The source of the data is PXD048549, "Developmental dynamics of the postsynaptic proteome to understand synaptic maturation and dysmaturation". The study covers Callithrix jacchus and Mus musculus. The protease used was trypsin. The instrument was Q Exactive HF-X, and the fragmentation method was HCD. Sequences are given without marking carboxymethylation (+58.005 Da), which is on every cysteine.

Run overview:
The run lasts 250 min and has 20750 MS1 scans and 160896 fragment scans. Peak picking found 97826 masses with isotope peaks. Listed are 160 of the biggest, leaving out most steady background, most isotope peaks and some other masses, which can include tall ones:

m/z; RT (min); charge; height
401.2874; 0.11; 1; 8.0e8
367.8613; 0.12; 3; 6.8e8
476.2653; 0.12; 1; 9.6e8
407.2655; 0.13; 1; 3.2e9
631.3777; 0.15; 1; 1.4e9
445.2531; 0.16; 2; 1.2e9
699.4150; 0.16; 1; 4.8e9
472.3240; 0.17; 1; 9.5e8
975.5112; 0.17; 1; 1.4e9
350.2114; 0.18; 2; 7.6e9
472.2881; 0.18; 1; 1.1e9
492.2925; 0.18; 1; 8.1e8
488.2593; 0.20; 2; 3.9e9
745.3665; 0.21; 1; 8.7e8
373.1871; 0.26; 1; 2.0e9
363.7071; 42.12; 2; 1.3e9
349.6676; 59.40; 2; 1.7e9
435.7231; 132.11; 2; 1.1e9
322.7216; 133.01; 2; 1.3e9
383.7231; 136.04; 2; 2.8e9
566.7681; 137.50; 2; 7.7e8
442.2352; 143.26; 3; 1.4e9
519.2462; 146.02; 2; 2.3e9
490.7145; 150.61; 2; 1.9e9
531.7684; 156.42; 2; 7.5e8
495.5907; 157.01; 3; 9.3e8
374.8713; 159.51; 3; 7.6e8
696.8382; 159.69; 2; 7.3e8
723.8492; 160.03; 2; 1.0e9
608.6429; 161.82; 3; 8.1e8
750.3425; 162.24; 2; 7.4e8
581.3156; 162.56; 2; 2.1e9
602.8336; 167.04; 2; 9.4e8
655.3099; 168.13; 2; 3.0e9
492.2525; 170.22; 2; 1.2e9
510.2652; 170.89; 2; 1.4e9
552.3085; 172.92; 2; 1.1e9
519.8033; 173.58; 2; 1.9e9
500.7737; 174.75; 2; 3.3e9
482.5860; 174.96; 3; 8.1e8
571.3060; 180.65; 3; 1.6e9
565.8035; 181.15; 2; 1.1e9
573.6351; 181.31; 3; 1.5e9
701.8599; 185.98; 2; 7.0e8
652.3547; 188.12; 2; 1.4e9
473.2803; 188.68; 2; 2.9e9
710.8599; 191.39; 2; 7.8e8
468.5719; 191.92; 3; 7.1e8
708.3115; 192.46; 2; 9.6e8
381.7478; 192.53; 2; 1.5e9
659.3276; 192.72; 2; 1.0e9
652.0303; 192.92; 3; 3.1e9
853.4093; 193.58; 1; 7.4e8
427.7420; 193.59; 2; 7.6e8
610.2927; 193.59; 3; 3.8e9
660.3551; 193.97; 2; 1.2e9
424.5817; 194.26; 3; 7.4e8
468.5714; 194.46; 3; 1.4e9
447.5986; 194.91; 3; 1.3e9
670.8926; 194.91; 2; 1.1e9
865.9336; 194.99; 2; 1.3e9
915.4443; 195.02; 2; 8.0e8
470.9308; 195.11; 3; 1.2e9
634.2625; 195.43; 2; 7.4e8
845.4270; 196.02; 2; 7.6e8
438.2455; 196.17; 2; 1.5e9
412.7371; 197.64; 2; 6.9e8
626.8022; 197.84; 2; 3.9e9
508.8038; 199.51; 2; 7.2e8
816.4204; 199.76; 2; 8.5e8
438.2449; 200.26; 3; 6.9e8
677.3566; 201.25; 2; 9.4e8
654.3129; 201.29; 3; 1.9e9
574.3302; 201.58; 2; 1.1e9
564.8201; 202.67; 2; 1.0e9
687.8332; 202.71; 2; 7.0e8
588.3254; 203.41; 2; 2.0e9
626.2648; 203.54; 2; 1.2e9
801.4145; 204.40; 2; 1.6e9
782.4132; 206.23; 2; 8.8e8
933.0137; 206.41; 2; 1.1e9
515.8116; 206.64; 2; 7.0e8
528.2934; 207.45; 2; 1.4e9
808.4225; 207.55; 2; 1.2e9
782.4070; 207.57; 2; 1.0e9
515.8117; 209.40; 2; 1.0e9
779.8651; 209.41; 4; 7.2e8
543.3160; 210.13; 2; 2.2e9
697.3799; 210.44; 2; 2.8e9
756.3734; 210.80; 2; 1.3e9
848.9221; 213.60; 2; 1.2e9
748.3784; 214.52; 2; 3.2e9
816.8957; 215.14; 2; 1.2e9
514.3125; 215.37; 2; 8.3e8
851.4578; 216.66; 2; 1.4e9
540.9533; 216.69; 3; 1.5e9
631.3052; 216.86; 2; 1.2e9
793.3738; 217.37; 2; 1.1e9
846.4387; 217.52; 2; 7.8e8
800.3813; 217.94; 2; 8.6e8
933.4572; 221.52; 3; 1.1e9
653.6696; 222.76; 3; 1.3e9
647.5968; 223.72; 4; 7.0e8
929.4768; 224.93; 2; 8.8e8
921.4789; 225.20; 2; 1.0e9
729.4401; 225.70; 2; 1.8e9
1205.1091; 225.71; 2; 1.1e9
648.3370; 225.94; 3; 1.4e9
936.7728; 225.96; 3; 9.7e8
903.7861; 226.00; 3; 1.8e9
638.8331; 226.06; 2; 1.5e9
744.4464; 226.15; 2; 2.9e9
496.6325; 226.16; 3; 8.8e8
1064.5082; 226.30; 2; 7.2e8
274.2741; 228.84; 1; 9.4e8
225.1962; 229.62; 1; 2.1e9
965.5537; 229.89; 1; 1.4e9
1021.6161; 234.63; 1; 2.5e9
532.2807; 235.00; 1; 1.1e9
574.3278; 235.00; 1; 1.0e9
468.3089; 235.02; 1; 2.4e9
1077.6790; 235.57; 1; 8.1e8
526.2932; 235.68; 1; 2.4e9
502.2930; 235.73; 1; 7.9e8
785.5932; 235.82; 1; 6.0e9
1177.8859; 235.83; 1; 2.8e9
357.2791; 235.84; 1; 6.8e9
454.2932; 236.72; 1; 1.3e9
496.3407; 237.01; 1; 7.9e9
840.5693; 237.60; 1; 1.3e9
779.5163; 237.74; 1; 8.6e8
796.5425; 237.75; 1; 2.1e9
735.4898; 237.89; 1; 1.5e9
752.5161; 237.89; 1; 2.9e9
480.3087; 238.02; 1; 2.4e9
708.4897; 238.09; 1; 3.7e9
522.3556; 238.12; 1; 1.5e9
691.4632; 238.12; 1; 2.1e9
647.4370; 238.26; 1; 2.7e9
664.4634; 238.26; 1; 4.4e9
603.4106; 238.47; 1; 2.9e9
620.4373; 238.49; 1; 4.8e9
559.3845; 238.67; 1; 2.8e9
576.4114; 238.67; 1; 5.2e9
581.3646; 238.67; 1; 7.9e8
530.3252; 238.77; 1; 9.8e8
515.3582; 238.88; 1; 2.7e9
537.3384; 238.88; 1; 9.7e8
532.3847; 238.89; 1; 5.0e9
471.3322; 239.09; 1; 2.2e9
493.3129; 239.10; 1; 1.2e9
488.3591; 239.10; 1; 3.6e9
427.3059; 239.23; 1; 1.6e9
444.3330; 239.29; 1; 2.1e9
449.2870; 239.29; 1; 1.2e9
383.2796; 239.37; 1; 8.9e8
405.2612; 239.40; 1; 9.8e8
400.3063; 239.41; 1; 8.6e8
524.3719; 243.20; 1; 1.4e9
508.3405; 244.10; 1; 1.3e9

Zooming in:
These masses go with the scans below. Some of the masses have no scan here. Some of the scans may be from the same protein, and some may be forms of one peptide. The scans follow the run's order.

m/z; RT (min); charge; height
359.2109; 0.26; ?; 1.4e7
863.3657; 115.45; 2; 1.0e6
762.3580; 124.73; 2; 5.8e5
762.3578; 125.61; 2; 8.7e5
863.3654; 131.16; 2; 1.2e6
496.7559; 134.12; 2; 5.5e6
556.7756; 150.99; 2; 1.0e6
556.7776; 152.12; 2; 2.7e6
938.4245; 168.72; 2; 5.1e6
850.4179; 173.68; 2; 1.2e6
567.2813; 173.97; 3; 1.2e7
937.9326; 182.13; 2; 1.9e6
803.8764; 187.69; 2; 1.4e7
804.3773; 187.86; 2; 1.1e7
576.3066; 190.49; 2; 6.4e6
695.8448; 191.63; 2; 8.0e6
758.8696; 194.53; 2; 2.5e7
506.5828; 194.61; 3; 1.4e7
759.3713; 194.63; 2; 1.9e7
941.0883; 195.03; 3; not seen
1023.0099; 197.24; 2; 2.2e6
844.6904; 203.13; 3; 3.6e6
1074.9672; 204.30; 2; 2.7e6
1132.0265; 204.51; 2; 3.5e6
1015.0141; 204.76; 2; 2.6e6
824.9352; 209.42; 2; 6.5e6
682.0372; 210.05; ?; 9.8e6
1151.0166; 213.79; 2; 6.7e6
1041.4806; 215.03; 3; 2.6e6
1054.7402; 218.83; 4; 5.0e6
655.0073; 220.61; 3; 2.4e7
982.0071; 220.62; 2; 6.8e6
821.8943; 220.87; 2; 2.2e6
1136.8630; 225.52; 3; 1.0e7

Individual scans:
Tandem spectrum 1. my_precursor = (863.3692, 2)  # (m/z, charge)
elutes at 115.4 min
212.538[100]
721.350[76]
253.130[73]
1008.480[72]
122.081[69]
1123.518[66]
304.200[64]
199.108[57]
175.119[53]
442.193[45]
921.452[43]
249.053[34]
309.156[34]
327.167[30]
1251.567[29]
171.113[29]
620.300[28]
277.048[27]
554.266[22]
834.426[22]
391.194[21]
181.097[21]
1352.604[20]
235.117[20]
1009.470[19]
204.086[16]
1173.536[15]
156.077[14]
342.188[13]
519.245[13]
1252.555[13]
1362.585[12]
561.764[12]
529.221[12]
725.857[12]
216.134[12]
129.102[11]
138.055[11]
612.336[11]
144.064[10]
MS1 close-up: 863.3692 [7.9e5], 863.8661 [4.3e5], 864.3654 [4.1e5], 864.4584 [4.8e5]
Peaks accounted for:
mz,ion
175.119,y1 +R
391.194,y3 +TD
519.245,y4 +Q
620.300,y5 +T
721.350,y6 +T
834.426,y7 +I
921.452,y8 +S
1008.480,y9 +S
1123.518,y10 +D
1251.567,y11 +Q
1352.604,y12 +T
277.048,b2 +DC
249.053,a2
171.113,int PT-CO
181.097,int PT-H2O
199.108,int PT
309.156,int PTQ-H2O
327.167,int PTQ
442.193,int PTQD
529.221,int PTQDS
Best candidate: DCPTQDSSITTQTDR (prob. 99%)
Source protein: Ankyrin 2 (ANK2, A0A2R8MG44)

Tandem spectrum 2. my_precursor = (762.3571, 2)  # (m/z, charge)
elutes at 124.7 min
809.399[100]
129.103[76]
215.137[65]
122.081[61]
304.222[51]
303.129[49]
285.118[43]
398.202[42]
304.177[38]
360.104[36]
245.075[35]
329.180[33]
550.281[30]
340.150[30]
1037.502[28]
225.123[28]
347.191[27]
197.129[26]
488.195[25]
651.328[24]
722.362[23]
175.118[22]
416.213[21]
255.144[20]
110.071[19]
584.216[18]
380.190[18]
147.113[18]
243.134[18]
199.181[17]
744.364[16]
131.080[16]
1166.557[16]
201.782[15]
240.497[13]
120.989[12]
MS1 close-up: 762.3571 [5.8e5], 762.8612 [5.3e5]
Peaks accounted for:
mz,ion
147.113,y1 +K
550.281,y5
651.328,y6 +T
722.362,y7 +A
809.399,y8 +S
1037.502,y10 +DI
1166.557,y11 +E
243.134,b2 +EL
129.103,y1-H2O
225.123,b2-H2O
340.150,b3-H2O
584.216,b5-H2O
215.137,a2
360.104,int DED
Best candidate: ELDEDISATSSTQK (prob. 99%)
Source protein: Ankyrin 2 (ANK2, A0A2R8MG44)

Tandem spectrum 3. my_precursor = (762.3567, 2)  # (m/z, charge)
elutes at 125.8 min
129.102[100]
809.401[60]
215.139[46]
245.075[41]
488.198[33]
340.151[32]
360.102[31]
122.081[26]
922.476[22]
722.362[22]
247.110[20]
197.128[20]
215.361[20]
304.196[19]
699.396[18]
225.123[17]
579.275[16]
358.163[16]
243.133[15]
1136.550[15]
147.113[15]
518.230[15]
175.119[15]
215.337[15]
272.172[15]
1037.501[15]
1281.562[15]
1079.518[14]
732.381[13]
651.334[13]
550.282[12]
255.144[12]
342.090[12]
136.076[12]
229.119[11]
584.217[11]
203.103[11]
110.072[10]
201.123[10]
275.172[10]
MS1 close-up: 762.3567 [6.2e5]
Same precursor as scan 2. Shared peaks include that scan's b2, y1, y5, y6, y7, y8 and y10.
Peaks accounted for:
mz,ion
147.113,y1 +K
275.172,y2 +Q
550.282,y5 +SST
651.334,y6 +T
722.362,y7 +A
809.401,y8 +S
922.476,y9 +I
1037.501,y10 +D
1281.562,y12 +DE
243.133,b2 +EL
358.163,b3 +D
129.102,y1-H2O
225.123,b2-H2O
340.151,b3-H2O
584.217,b5-H2O
215.139,a2
342.090,int DED-H2O
360.102,int DED
Best candidate: ELDEDISATSSTQK (prob. 99%)
Source protein: Ankyrin 2 (ANK2, A0A2R8MG44)

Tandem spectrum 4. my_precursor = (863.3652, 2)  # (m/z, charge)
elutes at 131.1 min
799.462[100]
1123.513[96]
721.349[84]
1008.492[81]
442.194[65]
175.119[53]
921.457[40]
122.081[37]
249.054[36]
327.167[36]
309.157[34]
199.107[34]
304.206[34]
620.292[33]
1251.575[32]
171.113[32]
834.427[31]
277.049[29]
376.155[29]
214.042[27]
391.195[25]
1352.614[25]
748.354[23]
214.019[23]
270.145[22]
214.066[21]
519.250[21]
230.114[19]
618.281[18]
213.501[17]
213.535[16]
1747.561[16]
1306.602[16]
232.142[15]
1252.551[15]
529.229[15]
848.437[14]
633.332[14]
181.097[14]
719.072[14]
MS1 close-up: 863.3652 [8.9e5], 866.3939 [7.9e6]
The same precursor as scan 1, but 16 min later. The peaks in common include that scan's y5, y6, y7, y8, y9, y10, y11 and y12.
Peaks accounted for:
mz,ion
175.119,y1 +R
391.195,y3 +TD
519.250,y4 +Q
620.292,y5 +T
721.349,y6 +T
834.427,y7 +I
921.457,y8 +S
1008.492,y9 +S
1123.513,y10 +D
1251.575,y11 +Q
1352.614,y12 +T
277.049,b2 +DC
249.054,a2
171.113,int PT-CO
181.097,int PT-H2O
199.107,int PT
230.114,int TQ
309.157,int PTQ-H2O
327.167,int PTQ
442.194,int PTQD
Best candidate: DCPTQDSSITTQTDR (prob. 99%)
Source protein: Ankyrin 2 (ANK2, A0A2R8MG44)

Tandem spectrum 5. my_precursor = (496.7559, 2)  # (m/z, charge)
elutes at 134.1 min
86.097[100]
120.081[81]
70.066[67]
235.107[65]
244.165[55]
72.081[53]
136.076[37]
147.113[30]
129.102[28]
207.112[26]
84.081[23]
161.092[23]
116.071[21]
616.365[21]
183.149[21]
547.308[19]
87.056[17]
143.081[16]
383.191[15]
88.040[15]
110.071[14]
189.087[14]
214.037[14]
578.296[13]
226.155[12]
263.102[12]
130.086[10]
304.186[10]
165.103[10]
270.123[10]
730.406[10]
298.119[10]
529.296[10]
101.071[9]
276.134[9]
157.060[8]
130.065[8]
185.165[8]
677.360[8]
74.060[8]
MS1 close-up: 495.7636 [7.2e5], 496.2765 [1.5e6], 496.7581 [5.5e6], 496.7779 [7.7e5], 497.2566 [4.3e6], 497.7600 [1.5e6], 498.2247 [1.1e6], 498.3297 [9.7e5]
Peaks accounted for:
mz,ion
147.113,y1 +K
244.165,y2 +P
529.296,y5 +DGI
189.087,b2 +ST
129.102,y1-H2O
130.086,y1-NH3
226.155,y2-H2O
161.092,a2
276.134,int FQ
383.191,int DGIP
70.066,imm P
74.060,imm T
84.081,imm K-NH3
86.097,imm L/I
88.040,imm D
101.071,imm Q
120.081,imm F
Best candidate: STFQDGIPK (prob. 98%)
Source protein: Ankyrin 2 (ANK2, A0A2R8MG44)

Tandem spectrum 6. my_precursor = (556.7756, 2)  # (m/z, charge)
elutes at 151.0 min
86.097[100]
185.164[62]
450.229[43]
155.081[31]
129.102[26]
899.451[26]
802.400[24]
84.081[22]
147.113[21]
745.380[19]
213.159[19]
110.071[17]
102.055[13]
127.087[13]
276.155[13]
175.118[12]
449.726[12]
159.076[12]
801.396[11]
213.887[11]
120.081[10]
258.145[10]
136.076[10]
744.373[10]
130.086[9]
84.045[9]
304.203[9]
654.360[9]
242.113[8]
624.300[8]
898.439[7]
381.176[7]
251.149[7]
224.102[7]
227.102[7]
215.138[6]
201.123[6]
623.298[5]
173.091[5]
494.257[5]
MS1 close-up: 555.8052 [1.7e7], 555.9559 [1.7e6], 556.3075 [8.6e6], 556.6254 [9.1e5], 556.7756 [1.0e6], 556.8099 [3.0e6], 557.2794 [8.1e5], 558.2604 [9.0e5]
Peaks accounted for:
mz,ion
147.113,y1 +K
159.076,b2 +TG
129.102,y1-H2O
130.086,y1-NH3
84.045,imm E-H2O
84.081,imm K-NH3
86.097,imm L/I
102.055,imm E
120.081,imm F
Best candidate: TGETFESLTK (prob. 60%)
Source protein: Ankyrin 2 (ANK2, A0A2R8MG44), if the peptide is right

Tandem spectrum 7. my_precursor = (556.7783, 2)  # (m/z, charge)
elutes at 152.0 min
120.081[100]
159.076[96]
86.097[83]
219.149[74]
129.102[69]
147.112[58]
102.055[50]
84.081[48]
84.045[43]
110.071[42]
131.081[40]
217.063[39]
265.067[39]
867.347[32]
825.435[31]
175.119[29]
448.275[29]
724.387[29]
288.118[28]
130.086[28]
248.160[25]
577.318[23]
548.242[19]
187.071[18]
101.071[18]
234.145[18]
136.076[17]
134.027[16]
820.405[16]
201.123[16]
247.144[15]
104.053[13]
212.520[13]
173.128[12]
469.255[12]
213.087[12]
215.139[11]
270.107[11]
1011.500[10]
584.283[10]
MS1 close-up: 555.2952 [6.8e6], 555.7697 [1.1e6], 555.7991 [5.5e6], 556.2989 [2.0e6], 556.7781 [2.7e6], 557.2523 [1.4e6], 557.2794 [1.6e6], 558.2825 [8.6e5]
Peaks accounted for:
mz,ion
147.112,y1 +K
248.160,y2 +T
448.275,y4 +SL
577.318,y5 +E
724.387,y6 +F
825.435,y7 +T
1011.500,y9 +GE
159.076,b2 +TG
288.118,b3 +E
129.102,y1-H2O
130.086,y1-NH3
270.107,b3-H2O
131.081,a2
173.128,int SL-CO
187.071,int GE
201.123,int SL
215.139,int LT
84.045,imm E-H2O
84.081,imm K-NH3
86.097,imm L/I
102.055,imm E
120.081,imm F
Best candidate: TGETFESLTK (prob. 99%)
Source protein: Ankyrin 2 (ANK2, A0A2R8MG44)

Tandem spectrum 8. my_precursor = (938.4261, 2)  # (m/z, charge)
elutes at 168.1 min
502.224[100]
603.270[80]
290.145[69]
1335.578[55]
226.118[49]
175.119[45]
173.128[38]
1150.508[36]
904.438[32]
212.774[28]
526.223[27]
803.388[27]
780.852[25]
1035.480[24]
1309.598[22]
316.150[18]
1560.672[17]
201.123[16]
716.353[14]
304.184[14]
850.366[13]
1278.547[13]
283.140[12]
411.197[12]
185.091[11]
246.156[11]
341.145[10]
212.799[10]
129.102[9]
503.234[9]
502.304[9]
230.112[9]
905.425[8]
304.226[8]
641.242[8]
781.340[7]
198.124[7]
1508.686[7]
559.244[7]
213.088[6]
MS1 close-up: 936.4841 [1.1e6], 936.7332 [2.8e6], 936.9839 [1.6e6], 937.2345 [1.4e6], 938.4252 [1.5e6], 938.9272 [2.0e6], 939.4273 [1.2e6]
Peaks accounted for:
mz,ion
175.119,y1 +R
290.145,y2 +D
502.224,y4 +PD
603.270,y5 +T
716.353,y6 +I
803.388,y7 +S
904.438,y8 +T
1035.480,y9 +M
1150.508,y10 +D
1278.547,y11 +Q
1335.578,y12 +G
1560.672,y14 +PQ
780.852,y14^2
201.123,b2 +TV
316.150,b3 +D
173.128,a2
185.091,int DP-CO
198.124,int PQ-CO
213.088,int DP
226.118,int PQ
283.140,int PQG
341.145,int DPQ
411.197,int PQGQ
526.223,int PQGQD
Best candidate: TVDPQGQDMTSITPDDR (prob. 99%)
Source protein: Ankyrin 2 (ANK2, A0A2R8MG44)

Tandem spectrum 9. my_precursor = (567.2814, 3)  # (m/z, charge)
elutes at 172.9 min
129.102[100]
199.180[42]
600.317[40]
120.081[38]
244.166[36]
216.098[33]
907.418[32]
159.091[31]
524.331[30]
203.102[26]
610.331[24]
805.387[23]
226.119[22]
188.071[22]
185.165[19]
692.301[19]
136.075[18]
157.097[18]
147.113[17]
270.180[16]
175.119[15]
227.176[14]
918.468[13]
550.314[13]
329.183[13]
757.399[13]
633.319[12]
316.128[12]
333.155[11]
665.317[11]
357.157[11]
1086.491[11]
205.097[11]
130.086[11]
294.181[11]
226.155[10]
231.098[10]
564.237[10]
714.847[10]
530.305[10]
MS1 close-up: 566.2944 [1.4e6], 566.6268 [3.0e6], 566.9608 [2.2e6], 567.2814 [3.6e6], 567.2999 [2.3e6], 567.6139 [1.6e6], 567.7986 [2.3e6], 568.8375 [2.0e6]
Peaks accounted for:
mz,ion
147.113,y1 +K
610.331,y5
757.399,y6 +F
231.098,b2 +TE
129.102,y1-H2O
130.086,y1-NH3
203.102,a2
120.081,imm F
Best candidate: TEGDSPATALFPQTHK (prob. 90%)
Source protein: Ankyrin 2 (ANK2, A0A2R8MG44)

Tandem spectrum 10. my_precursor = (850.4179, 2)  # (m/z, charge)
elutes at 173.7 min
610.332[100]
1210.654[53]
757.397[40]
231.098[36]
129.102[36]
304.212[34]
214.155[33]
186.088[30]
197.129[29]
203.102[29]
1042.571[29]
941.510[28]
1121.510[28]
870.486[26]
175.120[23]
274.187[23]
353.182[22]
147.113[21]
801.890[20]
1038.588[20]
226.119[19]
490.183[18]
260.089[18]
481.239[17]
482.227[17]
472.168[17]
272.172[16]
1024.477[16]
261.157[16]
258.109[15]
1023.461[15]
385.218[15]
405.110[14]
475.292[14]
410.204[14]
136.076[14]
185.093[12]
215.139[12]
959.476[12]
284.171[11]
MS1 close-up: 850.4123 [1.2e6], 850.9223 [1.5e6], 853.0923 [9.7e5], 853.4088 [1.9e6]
Same neutral mass as scan 9, at another charge. The peaks in common include that scan's b2, y1, y5 and y6.
Peaks accounted for:
mz,ion
147.113,y1 +K
284.171,y2 +H
385.218,y3 +T
610.332,y5 +PQ
757.397,y6 +F
870.486,y7 +L
941.510,y8 +A
1042.571,y9 +T
1210.654,y11 +PA
231.098,b2 +TE
490.183,b5 +GDS
129.102,y1-H2O
472.168,b5-H2O
203.102,a2
185.093,int SP
226.119,int PQ
260.089,int GDS
Best candidate: TEGDSPATALFPQTHK (prob. 99%)
Source protein: Ankyrin 2 (ANK2, A0A2R8MG44)

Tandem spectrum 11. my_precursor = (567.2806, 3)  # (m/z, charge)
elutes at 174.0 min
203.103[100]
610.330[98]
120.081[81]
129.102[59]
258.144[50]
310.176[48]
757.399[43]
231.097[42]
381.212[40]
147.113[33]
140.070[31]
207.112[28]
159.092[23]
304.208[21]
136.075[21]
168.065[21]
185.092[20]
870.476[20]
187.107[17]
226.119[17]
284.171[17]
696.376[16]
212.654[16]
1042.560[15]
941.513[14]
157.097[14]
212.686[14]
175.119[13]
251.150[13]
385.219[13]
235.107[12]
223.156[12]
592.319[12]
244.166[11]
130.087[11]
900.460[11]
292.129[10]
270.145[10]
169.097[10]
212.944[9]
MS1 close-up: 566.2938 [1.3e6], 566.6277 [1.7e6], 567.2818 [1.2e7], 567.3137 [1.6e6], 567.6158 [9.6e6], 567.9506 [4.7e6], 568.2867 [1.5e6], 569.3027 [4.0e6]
The same neutral mass as scan 10, at another charge and at about the same time. The peaks in common include that scan's y1, y2, y3, y5, y6, y7, y8 and y9.
Peaks accounted for:
mz,ion
147.113,y1 +K
284.171,y2 +H
385.219,y3 +T
610.330,y5 +PQ
757.399,y6 +F
870.476,y7 +L
941.513,y8 +A
1042.560,y9 +T
231.097,b2 +TE
129.102,y1-H2O
130.087,y1-NH3
592.319,y5-H2O
203.103,a2
157.097,int SP-CO
169.097,int PA
185.092,int SP
226.119,int PQ
270.145,int PAT
120.081,imm F
Best candidate: TEGDSPATALFPQTHK (prob. 99%)
Source protein: Ankyrin 2 (ANK2, A0A2R8MG44)

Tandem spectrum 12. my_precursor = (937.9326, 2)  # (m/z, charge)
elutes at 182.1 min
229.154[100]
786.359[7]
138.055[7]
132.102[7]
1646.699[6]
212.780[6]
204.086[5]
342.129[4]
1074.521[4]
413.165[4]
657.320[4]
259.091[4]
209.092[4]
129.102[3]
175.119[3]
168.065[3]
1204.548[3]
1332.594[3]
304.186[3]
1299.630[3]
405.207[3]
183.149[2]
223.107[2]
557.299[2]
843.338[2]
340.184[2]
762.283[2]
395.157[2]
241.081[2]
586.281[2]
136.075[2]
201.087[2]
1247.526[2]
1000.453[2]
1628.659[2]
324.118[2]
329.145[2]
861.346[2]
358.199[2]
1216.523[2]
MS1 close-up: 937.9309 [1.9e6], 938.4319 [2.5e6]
Peaks accounted for:
mz,ion
132.102,y1 +L
229.154,y2 +P
358.199,y3 +E
259.091,b2 +EE
762.283,b7
861.346,b8 +V
1247.526,b11 +KEE
1646.699,b16
340.184,y3-H2O
241.081,b2-H2O
342.129,b3-H2O
413.165,b4-H2O
843.338,b8-H2O
201.087,int EA
329.145,int EAAG
Best candidate: EETASEDVKEEAAGAEPL (prob. 90%)
Source protein: Ankyrin 2 (ANK2, A0A2R8MG44)

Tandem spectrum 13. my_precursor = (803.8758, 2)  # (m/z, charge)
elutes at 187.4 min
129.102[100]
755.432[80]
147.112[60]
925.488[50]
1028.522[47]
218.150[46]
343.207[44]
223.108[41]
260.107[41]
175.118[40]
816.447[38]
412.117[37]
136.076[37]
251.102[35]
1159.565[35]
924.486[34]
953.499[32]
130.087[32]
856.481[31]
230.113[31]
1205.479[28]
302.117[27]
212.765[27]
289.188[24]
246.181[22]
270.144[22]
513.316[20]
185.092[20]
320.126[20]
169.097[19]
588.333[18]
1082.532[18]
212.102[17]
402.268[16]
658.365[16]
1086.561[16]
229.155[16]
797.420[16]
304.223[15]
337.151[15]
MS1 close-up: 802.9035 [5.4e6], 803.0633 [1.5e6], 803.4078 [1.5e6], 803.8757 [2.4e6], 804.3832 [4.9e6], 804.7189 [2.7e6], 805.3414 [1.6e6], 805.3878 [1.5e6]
Peaks accounted for:
mz,ion
147.112,y1 +K
246.181,y2 +V
658.365,y6
755.432,y7 +P
856.481,y8 +T
1028.522,y10 +GD
1159.565,y11 +M
320.126,b3 +STM
129.102,y1-H2O
130.087,y1-NH3
229.155,y2-NH3
953.499,y9-H2O
302.117,b3-H2O
Best candidate: STMQMGDTPPLSDVK (prob. 99%)
Source protein: Ankyrin 2 (ANK2, A0A2R8MG44)

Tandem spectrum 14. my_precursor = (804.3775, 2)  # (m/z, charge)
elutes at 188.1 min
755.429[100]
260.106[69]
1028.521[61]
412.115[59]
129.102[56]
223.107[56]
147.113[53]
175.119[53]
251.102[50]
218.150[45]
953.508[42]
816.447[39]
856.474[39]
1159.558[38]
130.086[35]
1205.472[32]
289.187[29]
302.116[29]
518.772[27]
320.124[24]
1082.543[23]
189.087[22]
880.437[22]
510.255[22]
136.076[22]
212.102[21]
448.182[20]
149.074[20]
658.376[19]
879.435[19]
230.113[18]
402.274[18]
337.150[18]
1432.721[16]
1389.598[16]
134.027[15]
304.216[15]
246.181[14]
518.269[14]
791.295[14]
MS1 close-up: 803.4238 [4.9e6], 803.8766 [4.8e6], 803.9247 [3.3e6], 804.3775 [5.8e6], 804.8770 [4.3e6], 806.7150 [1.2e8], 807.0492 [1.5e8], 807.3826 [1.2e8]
Peaks accounted for:
mz,ion
147.113,y1 +K
246.181,y2 +V
658.376,y6
755.429,y7 +P
856.474,y8 +T
1028.521,y10 +GD
1159.558,y11 +M
189.087,b2 +ST
320.124,b3 +M
448.182,b4 +Q
129.102,y1-H2O
130.086,y1-NH3
302.116,b3-H2O
510.255,int PPLSD
Best candidate: STMQMGDTPPLSDVK isolated at M+1 (prob. 99%)
Source protein: Ankyrin 2 (ANK2, A0A2R8MG44)

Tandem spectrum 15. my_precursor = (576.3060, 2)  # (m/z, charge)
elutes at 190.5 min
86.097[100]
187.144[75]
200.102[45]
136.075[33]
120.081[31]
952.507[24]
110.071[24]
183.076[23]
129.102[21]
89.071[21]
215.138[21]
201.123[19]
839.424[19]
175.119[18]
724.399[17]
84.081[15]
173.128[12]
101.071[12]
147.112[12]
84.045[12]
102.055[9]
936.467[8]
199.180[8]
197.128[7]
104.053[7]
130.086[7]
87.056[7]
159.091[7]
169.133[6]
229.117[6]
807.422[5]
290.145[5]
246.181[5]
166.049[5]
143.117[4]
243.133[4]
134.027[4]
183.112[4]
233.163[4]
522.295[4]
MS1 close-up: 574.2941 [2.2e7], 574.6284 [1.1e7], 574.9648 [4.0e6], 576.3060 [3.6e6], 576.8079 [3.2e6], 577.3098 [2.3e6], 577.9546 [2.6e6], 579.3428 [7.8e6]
Peaks accounted for:
mz,ion
175.119,y1 +R
724.399,y6
839.424,y7 +D
952.507,y8 +L
200.102,b2 +AQ
183.076,b2-NH3
187.144,int TI-CO
197.128,int TI-H2O
201.123,int LD-CO
215.138,int TI
229.117,int LD
84.045,imm Q-NH3
86.097,imm L/I
101.071,imm Q
120.081,imm F
Best candidate: AQLDFSTITR (prob. 85%)
Source protein: Ankyrin 2 (ANK2, A0A2R8MG44)

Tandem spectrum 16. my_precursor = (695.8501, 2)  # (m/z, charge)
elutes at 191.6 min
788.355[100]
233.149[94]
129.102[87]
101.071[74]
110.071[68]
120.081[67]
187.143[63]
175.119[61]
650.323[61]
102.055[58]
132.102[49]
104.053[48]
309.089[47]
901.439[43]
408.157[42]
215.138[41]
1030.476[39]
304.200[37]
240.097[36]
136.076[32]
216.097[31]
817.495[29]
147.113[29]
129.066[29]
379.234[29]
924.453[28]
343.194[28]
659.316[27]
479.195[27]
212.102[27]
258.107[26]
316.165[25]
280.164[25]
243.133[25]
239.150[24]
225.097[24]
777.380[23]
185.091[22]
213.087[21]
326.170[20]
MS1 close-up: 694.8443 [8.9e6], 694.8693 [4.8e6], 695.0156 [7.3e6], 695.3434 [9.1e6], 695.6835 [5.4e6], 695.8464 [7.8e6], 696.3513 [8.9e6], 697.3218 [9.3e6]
Peaks accounted for:
mz,ion
132.102,y1 +I
233.149,y2 +T
659.316,b6
788.355,b7 +E
901.439,b8 +I
1030.476,b9 +E
215.138,y2-H2O
343.194,y3-H2O
101.071,imm Q
102.055,imm E
110.071,imm H
136.076,imm Y
Best candidate: ISHSYAEIEQTI (prob. 99%)
Source protein: Ankyrin 2 (ANK2, A0A2R8MG44)

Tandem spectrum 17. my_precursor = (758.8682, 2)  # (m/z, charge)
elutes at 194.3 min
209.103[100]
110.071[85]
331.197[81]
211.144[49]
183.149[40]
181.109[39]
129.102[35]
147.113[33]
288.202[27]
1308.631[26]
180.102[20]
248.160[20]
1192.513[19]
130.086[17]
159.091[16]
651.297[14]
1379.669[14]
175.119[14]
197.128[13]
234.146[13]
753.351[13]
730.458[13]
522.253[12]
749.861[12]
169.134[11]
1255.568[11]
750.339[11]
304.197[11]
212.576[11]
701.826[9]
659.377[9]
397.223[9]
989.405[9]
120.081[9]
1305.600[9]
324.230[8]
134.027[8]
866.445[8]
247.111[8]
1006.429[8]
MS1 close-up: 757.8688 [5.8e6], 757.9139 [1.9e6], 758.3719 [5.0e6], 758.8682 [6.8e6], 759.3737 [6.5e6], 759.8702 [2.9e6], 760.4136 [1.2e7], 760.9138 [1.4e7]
Peaks accounted for:
mz,ion
147.113,y1 +K
248.160,y2 +T
522.253,y4 +CL
651.297,y5 +E
1308.631,y11
1379.669,y12 +A
209.103,b2 +HA
753.351,b7
129.102,y1-H2O
130.086,y1-NH3
181.109,a2
749.861,precursor-H2O^2
110.071,imm H
Best candidate: HATDTNLIECLTK (prob. 99%)
Source protein: Ankyrin 2 (ANK2, A0A2R8MG44)

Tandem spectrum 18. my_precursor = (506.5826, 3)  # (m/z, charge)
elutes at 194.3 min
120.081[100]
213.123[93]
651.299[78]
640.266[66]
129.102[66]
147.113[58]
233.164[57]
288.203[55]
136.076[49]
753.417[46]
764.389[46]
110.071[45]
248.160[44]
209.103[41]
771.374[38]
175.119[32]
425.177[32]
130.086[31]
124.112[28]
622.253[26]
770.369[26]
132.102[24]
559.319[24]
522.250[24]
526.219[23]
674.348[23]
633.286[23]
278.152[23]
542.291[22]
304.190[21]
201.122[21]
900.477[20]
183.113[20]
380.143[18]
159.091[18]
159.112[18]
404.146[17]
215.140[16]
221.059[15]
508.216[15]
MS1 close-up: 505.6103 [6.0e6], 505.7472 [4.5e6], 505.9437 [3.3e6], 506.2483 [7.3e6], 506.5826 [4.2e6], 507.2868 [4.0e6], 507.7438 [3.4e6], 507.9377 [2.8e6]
Peaks accounted for:
mz,ion
147.113,y1 +K
248.160,y2 +T
651.299,y5 +ECL
764.389,y6 +I
209.103,b2 +HA
425.177,b4 +TD
526.219,b5 +T
640.266,b6 +N
129.102,y1-H2O
130.086,y1-NH3
633.286,y5-H2O
508.216,b5-H2O
622.253,b6-H2O
404.146,int IEC
110.071,imm H
Best candidate: HATDTNLIECLTK isolated at M+1 (prob. 99%)
Source protein: Ankyrin 2 (ANK2, A0A2R8MG44)

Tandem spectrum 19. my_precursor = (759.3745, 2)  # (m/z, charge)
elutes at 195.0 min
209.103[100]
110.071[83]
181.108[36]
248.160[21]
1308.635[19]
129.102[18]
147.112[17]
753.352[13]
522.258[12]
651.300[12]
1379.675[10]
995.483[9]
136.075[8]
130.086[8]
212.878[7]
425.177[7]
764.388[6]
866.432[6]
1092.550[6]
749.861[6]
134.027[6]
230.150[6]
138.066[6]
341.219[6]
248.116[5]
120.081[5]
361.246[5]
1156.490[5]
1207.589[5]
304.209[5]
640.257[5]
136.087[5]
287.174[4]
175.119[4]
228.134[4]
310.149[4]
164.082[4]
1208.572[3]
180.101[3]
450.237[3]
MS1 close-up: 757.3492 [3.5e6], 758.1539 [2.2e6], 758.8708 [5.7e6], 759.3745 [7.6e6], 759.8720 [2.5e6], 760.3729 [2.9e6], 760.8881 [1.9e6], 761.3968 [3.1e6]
Peaks accounted for:
mz,ion
147.112,y1 +K
248.160,y2 +T
361.246,y3 +L
522.258,y4 +C
651.300,y5 +E
764.388,y6 +I
1092.550,y9 +TNL
1207.589,y10 +D
1308.635,y11 +T
1379.675,y12 +A
209.103,b2 +HA
310.149,b3 +T
425.177,b4 +D
753.352,b7 +TNL
866.432,b8 +I
995.483,b9 +E
1156.490,b10 +C
129.102,y1-H2O
130.086,y1-NH3
230.150,y2-H2O
181.108,a2
749.861,precursor-H2O^2
228.134,int NL
341.219,int NLI
110.071,imm H
Best candidate: HATDTNLIECLTK isolated at M+1 (prob. 99%)
Source protein: Ankyrin 2 (ANK2, A0A2R8MG44)

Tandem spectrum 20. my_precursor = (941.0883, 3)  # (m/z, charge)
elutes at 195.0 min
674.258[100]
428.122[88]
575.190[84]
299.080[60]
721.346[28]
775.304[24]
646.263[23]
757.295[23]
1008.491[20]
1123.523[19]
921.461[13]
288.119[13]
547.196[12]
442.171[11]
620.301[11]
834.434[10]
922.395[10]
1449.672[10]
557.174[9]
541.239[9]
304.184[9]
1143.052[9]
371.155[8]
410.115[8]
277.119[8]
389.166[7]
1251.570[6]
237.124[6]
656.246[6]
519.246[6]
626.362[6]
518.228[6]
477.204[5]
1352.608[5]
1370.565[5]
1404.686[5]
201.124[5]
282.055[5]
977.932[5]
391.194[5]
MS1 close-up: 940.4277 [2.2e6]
Peaks accounted for:
mz,ion
391.194,y3 +TDR
519.246,y4 +Q
620.301,y5 +T
721.346,y6 +T
834.434,y7 +I
921.461,y8 +S
1008.491,y9 +S
1123.523,y10 +D
1251.570,y11 +Q
1352.608,y12 +T
1449.672,y13 +P
977.932,y17^2
288.119,b3 +TGE
389.166,b4 +T
1370.565,b12
371.155,b4-H2O
518.228,b5-H2O
Best candidate: TGETFESLTKDCPTQDSSITTQTDR isolated at M+2 (prob. 99%)
Source protein: Ankyrin 2 (ANK2, A0A2R8MG44)

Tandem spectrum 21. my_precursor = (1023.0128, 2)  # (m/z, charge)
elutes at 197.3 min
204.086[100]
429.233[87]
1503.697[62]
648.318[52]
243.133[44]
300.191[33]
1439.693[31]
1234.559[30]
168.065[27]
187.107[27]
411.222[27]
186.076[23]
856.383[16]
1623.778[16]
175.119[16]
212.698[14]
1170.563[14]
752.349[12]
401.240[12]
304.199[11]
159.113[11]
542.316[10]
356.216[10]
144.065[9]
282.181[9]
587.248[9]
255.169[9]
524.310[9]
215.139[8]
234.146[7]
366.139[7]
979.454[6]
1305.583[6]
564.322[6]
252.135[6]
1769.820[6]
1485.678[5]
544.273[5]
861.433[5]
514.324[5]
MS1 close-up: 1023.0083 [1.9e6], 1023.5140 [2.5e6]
Peaks accounted for:
mz,ion
234.146,y2 +SK
648.318,y6
861.433,y8 +NV
1234.559,y11 +PM(+15.99)E
1503.697,y14 +PTA
752.349,y14^2
187.107,b2 +SV
300.191,b3 +I
429.233,b4 +E
542.316,b5 +I
1170.563,y11-CH4SO
1439.693,y14-CH4SO
1485.678,y14-H2O
282.181,b3-H2O
411.222,b4-H2O
524.310,b5-H2O
159.113,a2
401.240,a4
514.324,a5
215.139,int IE-CO
243.133,int IE
356.216,int IEI
587.248,int PM(+15.99)ENV
Best candidate: SVIEIPTAPM(+15.99)ENVPSTESK (prob. 99%)
Source protein: Ankyrin 2 (ANK2, A0A2R8MG44)

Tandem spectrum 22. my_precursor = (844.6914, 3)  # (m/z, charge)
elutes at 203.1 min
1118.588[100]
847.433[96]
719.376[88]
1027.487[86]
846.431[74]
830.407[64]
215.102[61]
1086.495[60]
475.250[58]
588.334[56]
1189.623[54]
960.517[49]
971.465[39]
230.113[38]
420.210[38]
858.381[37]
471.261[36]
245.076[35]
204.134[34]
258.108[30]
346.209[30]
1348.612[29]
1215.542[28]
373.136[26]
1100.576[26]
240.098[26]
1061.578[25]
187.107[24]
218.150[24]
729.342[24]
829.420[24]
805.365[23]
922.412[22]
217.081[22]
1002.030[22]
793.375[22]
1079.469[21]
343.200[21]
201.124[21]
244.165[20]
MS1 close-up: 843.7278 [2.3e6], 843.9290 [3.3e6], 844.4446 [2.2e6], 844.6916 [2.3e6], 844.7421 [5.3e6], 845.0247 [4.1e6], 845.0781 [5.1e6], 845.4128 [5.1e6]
Peaks accounted for:
mz,ion
204.134,y2 +GK
420.210,y4 +SE
793.375,y7 +CLV
1027.487,y9 +PH
1348.612,y12 +SSF
805.365,y15^2 +SSS
922.412,y17^2 +SF
215.102,b2 +VD
187.107,a2
Best candidate: VDCPSESFSSSSSFPHCLVSEGK (prob. 90%)
Source protein: Ankyrin 2 (ANK2, A0A2R8MG44)

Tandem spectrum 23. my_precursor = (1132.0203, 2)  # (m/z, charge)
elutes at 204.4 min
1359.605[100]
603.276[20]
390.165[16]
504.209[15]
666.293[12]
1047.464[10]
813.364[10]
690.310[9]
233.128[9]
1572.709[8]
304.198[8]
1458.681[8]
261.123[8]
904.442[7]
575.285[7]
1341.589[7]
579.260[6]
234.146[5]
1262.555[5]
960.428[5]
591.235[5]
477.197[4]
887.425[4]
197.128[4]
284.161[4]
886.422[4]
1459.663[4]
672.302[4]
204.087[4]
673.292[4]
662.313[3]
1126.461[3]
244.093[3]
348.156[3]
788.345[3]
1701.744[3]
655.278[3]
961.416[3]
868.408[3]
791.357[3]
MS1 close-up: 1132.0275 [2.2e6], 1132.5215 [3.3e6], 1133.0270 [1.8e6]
Peaks accounted for:
mz,ion
234.146,y2 +SK
579.260,y5 +SEE
666.293,y6 +S
813.364,y7 +F
960.428,y8 +F
1047.464,y9 +S
1262.555,y11 +SQ
1359.605,y12 +P
1458.681,y13 +V
1572.709,y14 +N
1701.744,y15 +E
904.442,b8
1341.589,y12-H2O
197.128,b2-H2O
284.161,b3-H2O
788.345,b7-NH3
886.422,b8-H2O
887.425,b8-NH3
233.128,int PY-CO
244.093,int EN
261.123,int PY
348.156,int SPY
390.165,int PYE
477.197,int SPYE
504.209,int PYEN
603.276,int PYENV
Best candidate: ITSPYENVPSQSFFSSEESK (prob. 99%)
Source protein: Ankyrin 2 (ANK2, A0A2R8MG44)

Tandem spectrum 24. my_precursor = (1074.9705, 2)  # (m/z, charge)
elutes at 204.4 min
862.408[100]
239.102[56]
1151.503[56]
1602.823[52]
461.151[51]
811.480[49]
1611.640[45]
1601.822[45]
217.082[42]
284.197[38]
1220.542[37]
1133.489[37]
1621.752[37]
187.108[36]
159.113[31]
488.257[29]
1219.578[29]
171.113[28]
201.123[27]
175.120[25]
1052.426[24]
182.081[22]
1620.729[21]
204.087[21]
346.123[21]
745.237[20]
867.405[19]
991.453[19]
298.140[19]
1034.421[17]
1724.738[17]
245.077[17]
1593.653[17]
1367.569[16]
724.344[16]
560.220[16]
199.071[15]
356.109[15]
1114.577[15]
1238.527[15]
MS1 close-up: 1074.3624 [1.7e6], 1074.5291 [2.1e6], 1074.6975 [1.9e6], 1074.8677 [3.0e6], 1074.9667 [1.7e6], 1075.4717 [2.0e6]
Peaks accounted for:
mz,ion
182.081,y1 +Y
239.102,y2 +G
217.082,b2 +ES
346.123,b3 +E
745.237,b6 +TCH
1052.426,b9 +PPI
1151.503,b10 +V
1238.527,b11 +S
1367.569,b12 +E
1611.640,b14 +ED
1724.738,b15 +I
199.071,b2-H2O
1034.421,b9-H2O
1133.489,b10-H2O
1220.542,b11-H2O
1593.653,b14-H2O
461.151,int SEED
Best candidate: ESETCHPPIVSEEDISVGY (prob. 99%)
Source protein: Ankyrin 2 (ANK2, A0A2R8MG44)

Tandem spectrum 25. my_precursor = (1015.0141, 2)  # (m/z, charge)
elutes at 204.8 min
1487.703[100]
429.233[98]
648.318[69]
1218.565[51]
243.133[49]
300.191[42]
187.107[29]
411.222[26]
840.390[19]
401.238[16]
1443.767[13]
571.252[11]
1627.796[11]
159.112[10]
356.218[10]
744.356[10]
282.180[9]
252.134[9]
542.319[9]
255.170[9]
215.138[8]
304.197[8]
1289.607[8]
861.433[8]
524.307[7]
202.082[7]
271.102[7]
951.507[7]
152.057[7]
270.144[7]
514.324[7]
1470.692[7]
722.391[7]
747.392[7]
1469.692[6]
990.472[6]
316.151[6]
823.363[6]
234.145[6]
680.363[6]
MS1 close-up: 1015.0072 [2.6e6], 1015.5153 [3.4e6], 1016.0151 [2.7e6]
Relative to scan 21, this peptide measures about 16.00 Da lighter. Shared peaks include scan 21's b2, b3, b4, b5, y2, y6 and y8. Moved by the same mass, divided by the ion's charge: scan 21's y11 to 1218.565, y14 to 1487.703, y14^2 to 744.356.
Peaks accounted for:
mz,ion
234.145,y2 +SK
648.318,y6
747.392,y7 +V
861.433,y8 +N
990.472,y9 +E
1218.565,y11 +PM
1289.607,y12 +A
1487.703,y14 +PT
744.356,y14^2
187.107,b2 +SV
300.191,b3 +I
429.233,b4 +E
542.319,b5 +I
1469.692,y14-H2O
282.180,b3-H2O
411.222,b4-H2O
524.307,b5-H2O
159.112,a2
401.238,a4
514.324,a5
215.138,int IE-CO
243.133,int IE
252.134,int PTA-H2O
270.144,int PTA
356.218,int IEI
571.252,int PMENV
1470.692,y14-H2O 13C
Best candidate: SVIEIPTAPMENVPSTESK (prob. 99%)
Source protein: Ankyrin 2 (ANK2, A0A2R8MG44)

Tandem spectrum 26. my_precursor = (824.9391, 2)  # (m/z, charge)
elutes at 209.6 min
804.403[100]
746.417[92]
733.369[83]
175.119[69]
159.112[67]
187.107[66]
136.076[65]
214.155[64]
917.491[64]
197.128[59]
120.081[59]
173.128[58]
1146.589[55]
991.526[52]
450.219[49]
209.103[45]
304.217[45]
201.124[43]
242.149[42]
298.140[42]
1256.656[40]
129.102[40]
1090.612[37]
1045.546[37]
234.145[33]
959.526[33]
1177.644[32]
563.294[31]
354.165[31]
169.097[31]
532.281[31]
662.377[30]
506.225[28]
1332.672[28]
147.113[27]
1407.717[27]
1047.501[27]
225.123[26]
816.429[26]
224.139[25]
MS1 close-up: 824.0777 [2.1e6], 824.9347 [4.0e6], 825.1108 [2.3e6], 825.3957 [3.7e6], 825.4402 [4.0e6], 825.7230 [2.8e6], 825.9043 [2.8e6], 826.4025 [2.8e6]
Peaks accounted for:
mz,ion
147.113,y1 +K
234.145,y2 +S
450.219,y4 +SE
563.294,y5 +L
662.377,y6 +V
991.526,y9 +ESL
1090.612,y10 +V
1177.644,y11 +S
1407.717,y13 +ET
242.149,b2 +QL
129.102,y1-H2O
224.139,b2-H2O
225.123,b2-NH3
354.165,b3-NH3
214.155,a2
816.429,precursor-NH3^2
Best candidate: QLETSVESLVLSESK (prob. 99%)
Source protein: Ankyrin 2 (ANK2, A0A2R8MG44)

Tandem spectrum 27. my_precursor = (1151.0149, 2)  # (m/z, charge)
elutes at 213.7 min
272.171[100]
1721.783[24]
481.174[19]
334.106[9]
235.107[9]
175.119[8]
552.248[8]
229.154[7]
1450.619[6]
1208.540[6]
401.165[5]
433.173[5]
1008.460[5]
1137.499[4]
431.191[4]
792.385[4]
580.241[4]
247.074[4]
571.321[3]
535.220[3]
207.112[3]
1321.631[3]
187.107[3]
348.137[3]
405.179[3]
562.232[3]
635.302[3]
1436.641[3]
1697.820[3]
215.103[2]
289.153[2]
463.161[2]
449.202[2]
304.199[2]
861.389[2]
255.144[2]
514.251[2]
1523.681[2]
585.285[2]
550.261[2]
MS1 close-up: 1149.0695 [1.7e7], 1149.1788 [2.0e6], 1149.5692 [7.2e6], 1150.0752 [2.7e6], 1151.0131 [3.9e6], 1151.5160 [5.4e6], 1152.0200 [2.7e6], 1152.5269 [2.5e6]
Peaks accounted for:
mz,ion
175.119,y1 +R
272.171,y2 +P
550.261,y4 +YD
792.385,y6 +EI
1008.460,y8 +TD
1137.499,y9 +E
1208.540,y10 +A
1321.631,y11 +L
1436.641,y12 +D
1523.681,y13 +S
1721.783,y15 +PT
861.389,y15^2
235.107,b2 +FS
481.174,b4 +MD
580.241,b5 +V
255.144,y2-NH3
348.137,b3-H2O
463.161,b4-H2O
562.232,b5-H2O
207.112,a2
552.248,a5
187.107,int DV-CO
215.103,int DV
247.074,int MD
334.106,int SMD
401.165,int PTSD
433.173,int SMDV
514.251,int PTSDL
585.285,int PTSDLA
Best candidate: FSMDVPTSDLAETDEIYDPR (prob. 99%)
Source protein: Ankyrin 2 (ANK2, A0A2R8MG44)

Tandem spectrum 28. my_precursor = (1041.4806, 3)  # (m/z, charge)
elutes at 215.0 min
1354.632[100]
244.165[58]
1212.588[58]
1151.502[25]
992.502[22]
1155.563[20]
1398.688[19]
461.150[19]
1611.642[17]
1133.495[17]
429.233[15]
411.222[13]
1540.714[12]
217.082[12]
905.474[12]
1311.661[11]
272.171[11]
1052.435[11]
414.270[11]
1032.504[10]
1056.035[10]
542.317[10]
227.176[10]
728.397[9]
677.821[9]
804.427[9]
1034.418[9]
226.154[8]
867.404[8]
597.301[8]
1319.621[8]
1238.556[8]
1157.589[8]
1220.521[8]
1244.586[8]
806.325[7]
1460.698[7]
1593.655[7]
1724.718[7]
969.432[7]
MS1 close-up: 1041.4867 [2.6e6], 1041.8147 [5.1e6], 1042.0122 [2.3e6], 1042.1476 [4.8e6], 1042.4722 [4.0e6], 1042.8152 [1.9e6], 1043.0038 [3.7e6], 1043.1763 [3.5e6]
Relative to scan 24, the neutral mass is about 973.49 Da heavier. Shared peaks include scan 24's b2, b9, b10, b14 and b15. Moved by the same mass: scan 24's y1 to 1155.563 (y10 here), y2 to 1212.588 (y11 here).
Peaks accounted for:
mz,ion
244.165,y2 +PK
414.270,y4 +GI
804.427,y7 +FQD
905.474,y8 +T
992.502,y9 +S
1155.563,y10 +Y
1212.588,y11 +G
1311.661,y12 +V
1398.688,y13 +S
217.082,b2 +ES
1052.435,b9
1151.502,b10 +V
1611.642,b14
806.325,b14^2
1724.718,b15 +I
226.154,y2-H2O
1034.418,b9-H2O
1133.495,b10-H2O
1220.521,b11-H2O
429.233,int IVSE
461.150,int SEED
Best candidate: ESETCHPPIVSEEDISVGYSTFQDGIPK (prob. 99%)
Source protein: Ankyrin 2 (ANK2, A0A2R8MG44)

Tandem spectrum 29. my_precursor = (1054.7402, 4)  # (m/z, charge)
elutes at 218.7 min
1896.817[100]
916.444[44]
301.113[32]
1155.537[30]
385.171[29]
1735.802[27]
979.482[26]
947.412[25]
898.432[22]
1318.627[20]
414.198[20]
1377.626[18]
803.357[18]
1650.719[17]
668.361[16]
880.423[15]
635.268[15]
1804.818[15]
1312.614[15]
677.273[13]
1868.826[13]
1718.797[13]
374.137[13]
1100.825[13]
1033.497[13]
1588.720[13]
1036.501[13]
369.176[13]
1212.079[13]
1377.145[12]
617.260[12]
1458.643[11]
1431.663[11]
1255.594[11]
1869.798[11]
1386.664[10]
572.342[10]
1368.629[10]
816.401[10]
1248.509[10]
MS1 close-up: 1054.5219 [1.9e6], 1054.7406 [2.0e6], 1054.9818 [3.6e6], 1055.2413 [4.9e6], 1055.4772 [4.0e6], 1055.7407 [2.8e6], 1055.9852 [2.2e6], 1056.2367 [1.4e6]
Peaks accounted for:
mz,ion
572.342,y5
816.401,y7 +ED
1431.663,y12
1718.797,y15 +SSI
1155.537,y20^2
1212.079,y21^2 +L
1255.594,y22^2 +S
1312.614,y23^2 +N
1377.145,y24^2 +E
1458.643,y25^2 +Y
1650.719,y29^2
1100.825,y29^3
635.268,b6
803.357,b8 +PA
916.444,b9 +L
1368.629,y24-NH3^2
617.260,b6-H2O
898.432,b9-H2O
385.171,int PSAE
677.273,int PSAEYE
Best candidate: TM(+15.99)PTSTPALPSAEYENSLSEDFLSSIDEENKEDEAKPK (prob. 90%)
Source protein: Ankyrin 2 (ANK2, A0A2R8MG44)

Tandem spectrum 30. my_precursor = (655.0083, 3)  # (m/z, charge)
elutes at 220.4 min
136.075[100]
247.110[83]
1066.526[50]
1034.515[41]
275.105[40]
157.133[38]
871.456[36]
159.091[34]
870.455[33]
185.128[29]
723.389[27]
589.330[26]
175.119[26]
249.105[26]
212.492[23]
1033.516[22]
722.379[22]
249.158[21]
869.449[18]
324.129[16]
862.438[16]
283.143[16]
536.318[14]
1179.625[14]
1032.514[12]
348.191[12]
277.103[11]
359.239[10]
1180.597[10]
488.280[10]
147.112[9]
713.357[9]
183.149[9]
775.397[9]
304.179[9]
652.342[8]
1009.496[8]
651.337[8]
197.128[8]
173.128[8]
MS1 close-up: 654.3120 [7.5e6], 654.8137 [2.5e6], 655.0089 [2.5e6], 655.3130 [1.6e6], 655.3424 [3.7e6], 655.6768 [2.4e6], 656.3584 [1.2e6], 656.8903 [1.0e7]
Peaks accounted for:
mz,ion
175.119,y1 +R
359.239,y3 +LA
488.280,y4 +E
589.330,y5 +T
862.438,y7 +SW
1066.526,y9 +GF
185.128,b2 +LA
348.191,b3 +Y
157.133,a2
324.129,int ADH
136.075,imm Y
159.091,imm W
Best candidate: LAYIADHLGFSWTELAR (prob. 99%)
Source protein: Ankyrin 2 (ANK2, A0A2R8MG44)

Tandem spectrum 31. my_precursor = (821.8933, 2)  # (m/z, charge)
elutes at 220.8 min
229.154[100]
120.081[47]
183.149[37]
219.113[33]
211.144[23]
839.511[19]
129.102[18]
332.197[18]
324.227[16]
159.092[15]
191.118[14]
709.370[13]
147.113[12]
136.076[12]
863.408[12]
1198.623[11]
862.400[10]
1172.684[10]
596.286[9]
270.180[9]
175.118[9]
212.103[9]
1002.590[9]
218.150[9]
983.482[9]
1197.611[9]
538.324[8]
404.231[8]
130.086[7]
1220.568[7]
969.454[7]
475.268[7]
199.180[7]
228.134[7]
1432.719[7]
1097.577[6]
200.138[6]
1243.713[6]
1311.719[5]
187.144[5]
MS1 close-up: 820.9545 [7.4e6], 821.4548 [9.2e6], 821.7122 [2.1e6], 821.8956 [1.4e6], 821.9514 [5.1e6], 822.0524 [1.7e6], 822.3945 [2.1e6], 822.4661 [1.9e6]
Peaks accounted for:
mz,ion
229.154,y2 +PL
596.286,b5
709.370,b6 +L
969.454,b8 +ME
211.144,y2-H2O
Best candidate: MDIVHLMETNTEPL (prob. 85%)
Source protein: Ankyrin 2 (ANK2, A0A2R8MG44)

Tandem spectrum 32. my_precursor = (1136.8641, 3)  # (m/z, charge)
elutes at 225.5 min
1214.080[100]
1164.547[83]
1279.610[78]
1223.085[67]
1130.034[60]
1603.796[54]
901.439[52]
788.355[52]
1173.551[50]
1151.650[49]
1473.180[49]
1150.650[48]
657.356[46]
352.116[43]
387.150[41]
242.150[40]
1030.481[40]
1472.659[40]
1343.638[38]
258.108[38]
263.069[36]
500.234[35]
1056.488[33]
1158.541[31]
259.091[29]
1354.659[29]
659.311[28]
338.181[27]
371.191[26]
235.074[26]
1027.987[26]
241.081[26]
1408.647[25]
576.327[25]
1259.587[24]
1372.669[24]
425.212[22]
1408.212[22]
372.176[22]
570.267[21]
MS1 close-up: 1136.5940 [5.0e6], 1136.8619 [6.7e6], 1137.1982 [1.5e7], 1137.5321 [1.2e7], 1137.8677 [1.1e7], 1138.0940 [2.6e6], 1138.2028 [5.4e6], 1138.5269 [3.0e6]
Relative to scan 16, the neutral mass is about 2017.88 Da heavier. The peaks in common include scan 16's b6, b7, b8 and b9.
Peaks accounted for:
mz,ion
352.116,y3 +CTA
338.181,b3 +ISH
425.212,b4 +S
659.311,b6 +YA
788.355,b7 +E
901.439,b8 +I
1030.481,b9 +E
1158.541,b10 +Q
1259.587,b11 +T
1372.669,b12 +I
1027.987,b18^2
1056.488,b19^2 +G
1130.034,b20^2 +F
1173.551,b21^2 +S
1223.085,b22^2 +V
1279.610,b23^2 +L
1343.638,b24^2 +Q
570.267,b5-H2O
1354.659,b12-H2O
1164.547,b21-H2O^2
1214.080,b22-H2O^2
235.074,int CT-CO
241.081,int EE-H2O
242.150,int LQ
258.108,int EQ
259.091,int EE
263.069,int CT
371.191,int IEQ
372.176,int EIE
387.150,int QEE
500.234,int EIEQ
Best candidate: ISHSYAEIEQTITLDHSEGFSVLQEELCTA (prob. 99%)
Source protein: Ankyrin 2 (ANK2, A0A2R8MG44)

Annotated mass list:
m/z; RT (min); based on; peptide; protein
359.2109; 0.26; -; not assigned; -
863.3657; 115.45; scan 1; DCPTQDSSITTQTDR; ANK2
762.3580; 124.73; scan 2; ELDEDISATSSTQK; ANK2
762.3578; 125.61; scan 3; ELDEDISATSSTQK; ANK2
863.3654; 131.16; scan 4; DCPTQDSSITTQTDR; ANK2
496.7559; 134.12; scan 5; STFQDGIPK; ANK2
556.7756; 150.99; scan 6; TGETFESLTK (uncertain); ANK2, if the peptide is right
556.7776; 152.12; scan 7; TGETFESLTK; ANK2
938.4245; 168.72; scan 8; TVDPQGQDMTSITPDDR; ANK2
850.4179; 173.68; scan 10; TEGDSPATALFPQTHK; ANK2
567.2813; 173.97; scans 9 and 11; TEGDSPATALFPQTHK; ANK2
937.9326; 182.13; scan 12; EETASEDVKEEAAGAEPL; ANK2
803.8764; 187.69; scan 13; STMQMGDTPPLSDVK; ANK2
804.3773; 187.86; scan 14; STMQMGDTPPLSDVK isolated at M+1; ANK2
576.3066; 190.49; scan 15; AQLDFSTITR; ANK2
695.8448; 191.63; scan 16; ISHSYAEIEQTI; ANK2
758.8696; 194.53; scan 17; HATDTNLIECLTK; ANK2
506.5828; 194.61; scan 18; HATDTNLIECLTK isolated at M+1; ANK2
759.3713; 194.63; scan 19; HATDTNLIECLTK isolated at M+1; ANK2
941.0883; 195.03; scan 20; TGETFESLTKDCPTQDSSITTQTDR isolated at M+2; ANK2
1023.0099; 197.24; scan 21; SVIEIPTAPM(+15.99)ENVPSTESK; ANK2
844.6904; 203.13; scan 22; VDCPSESFSSSSSFPHCLVSEGK; ANK2
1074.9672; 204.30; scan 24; ESETCHPPIVSEEDISVGY; ANK2
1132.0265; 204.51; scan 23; ITSPYENVPSQSFFSSEESK; ANK2
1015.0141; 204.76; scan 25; SVIEIPTAPMENVPSTESK; ANK2
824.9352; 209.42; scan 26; QLETSVESLVLSESK; ANK2
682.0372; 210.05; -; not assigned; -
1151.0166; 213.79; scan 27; FSMDVPTSDLAETDEIYDPR; ANK2
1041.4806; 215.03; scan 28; ESETCHPPIVSEEDISVGYSTFQDGIPK; ANK2
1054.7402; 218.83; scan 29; TM(+15.99)PTSTPALPSAEYENSLSEDFLSSIDEENKEDEAKPK; ANK2
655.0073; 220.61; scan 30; LAYIADHLGFSWTELAR; ANK2
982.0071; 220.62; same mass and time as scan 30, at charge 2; LAYIADHLGFSWTELAR; ANK2
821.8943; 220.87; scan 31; MDIVHLMETNTEPL; ANK2
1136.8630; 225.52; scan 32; ISHSYAEIEQTITLDHSEGFSVLQEELCTA; ANK2

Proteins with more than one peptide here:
- Scans 1, 2, 3, 4, 5, 7, 8, 9, 10, 11, 12, 13, 14, 15, 16, 17, 18, 19, 20, 21, 22, 23, 24, 25, 26, 27, 28, 29, 30, 31 and 32: 23 peptides of Ankyrin 2 (ANK2, A0A2R8MG44). These scans cover residues 2749-2785, 2791-2855, 3052-3084, 3140-3154, 3168-3177, 3197-3215, 3222-3259, 3285-3301, 3487-3503, 3541-3553, 3557-3570, 3574-3603 and 3616-3659 of its 3962 residues. Scan 6 may belong here too.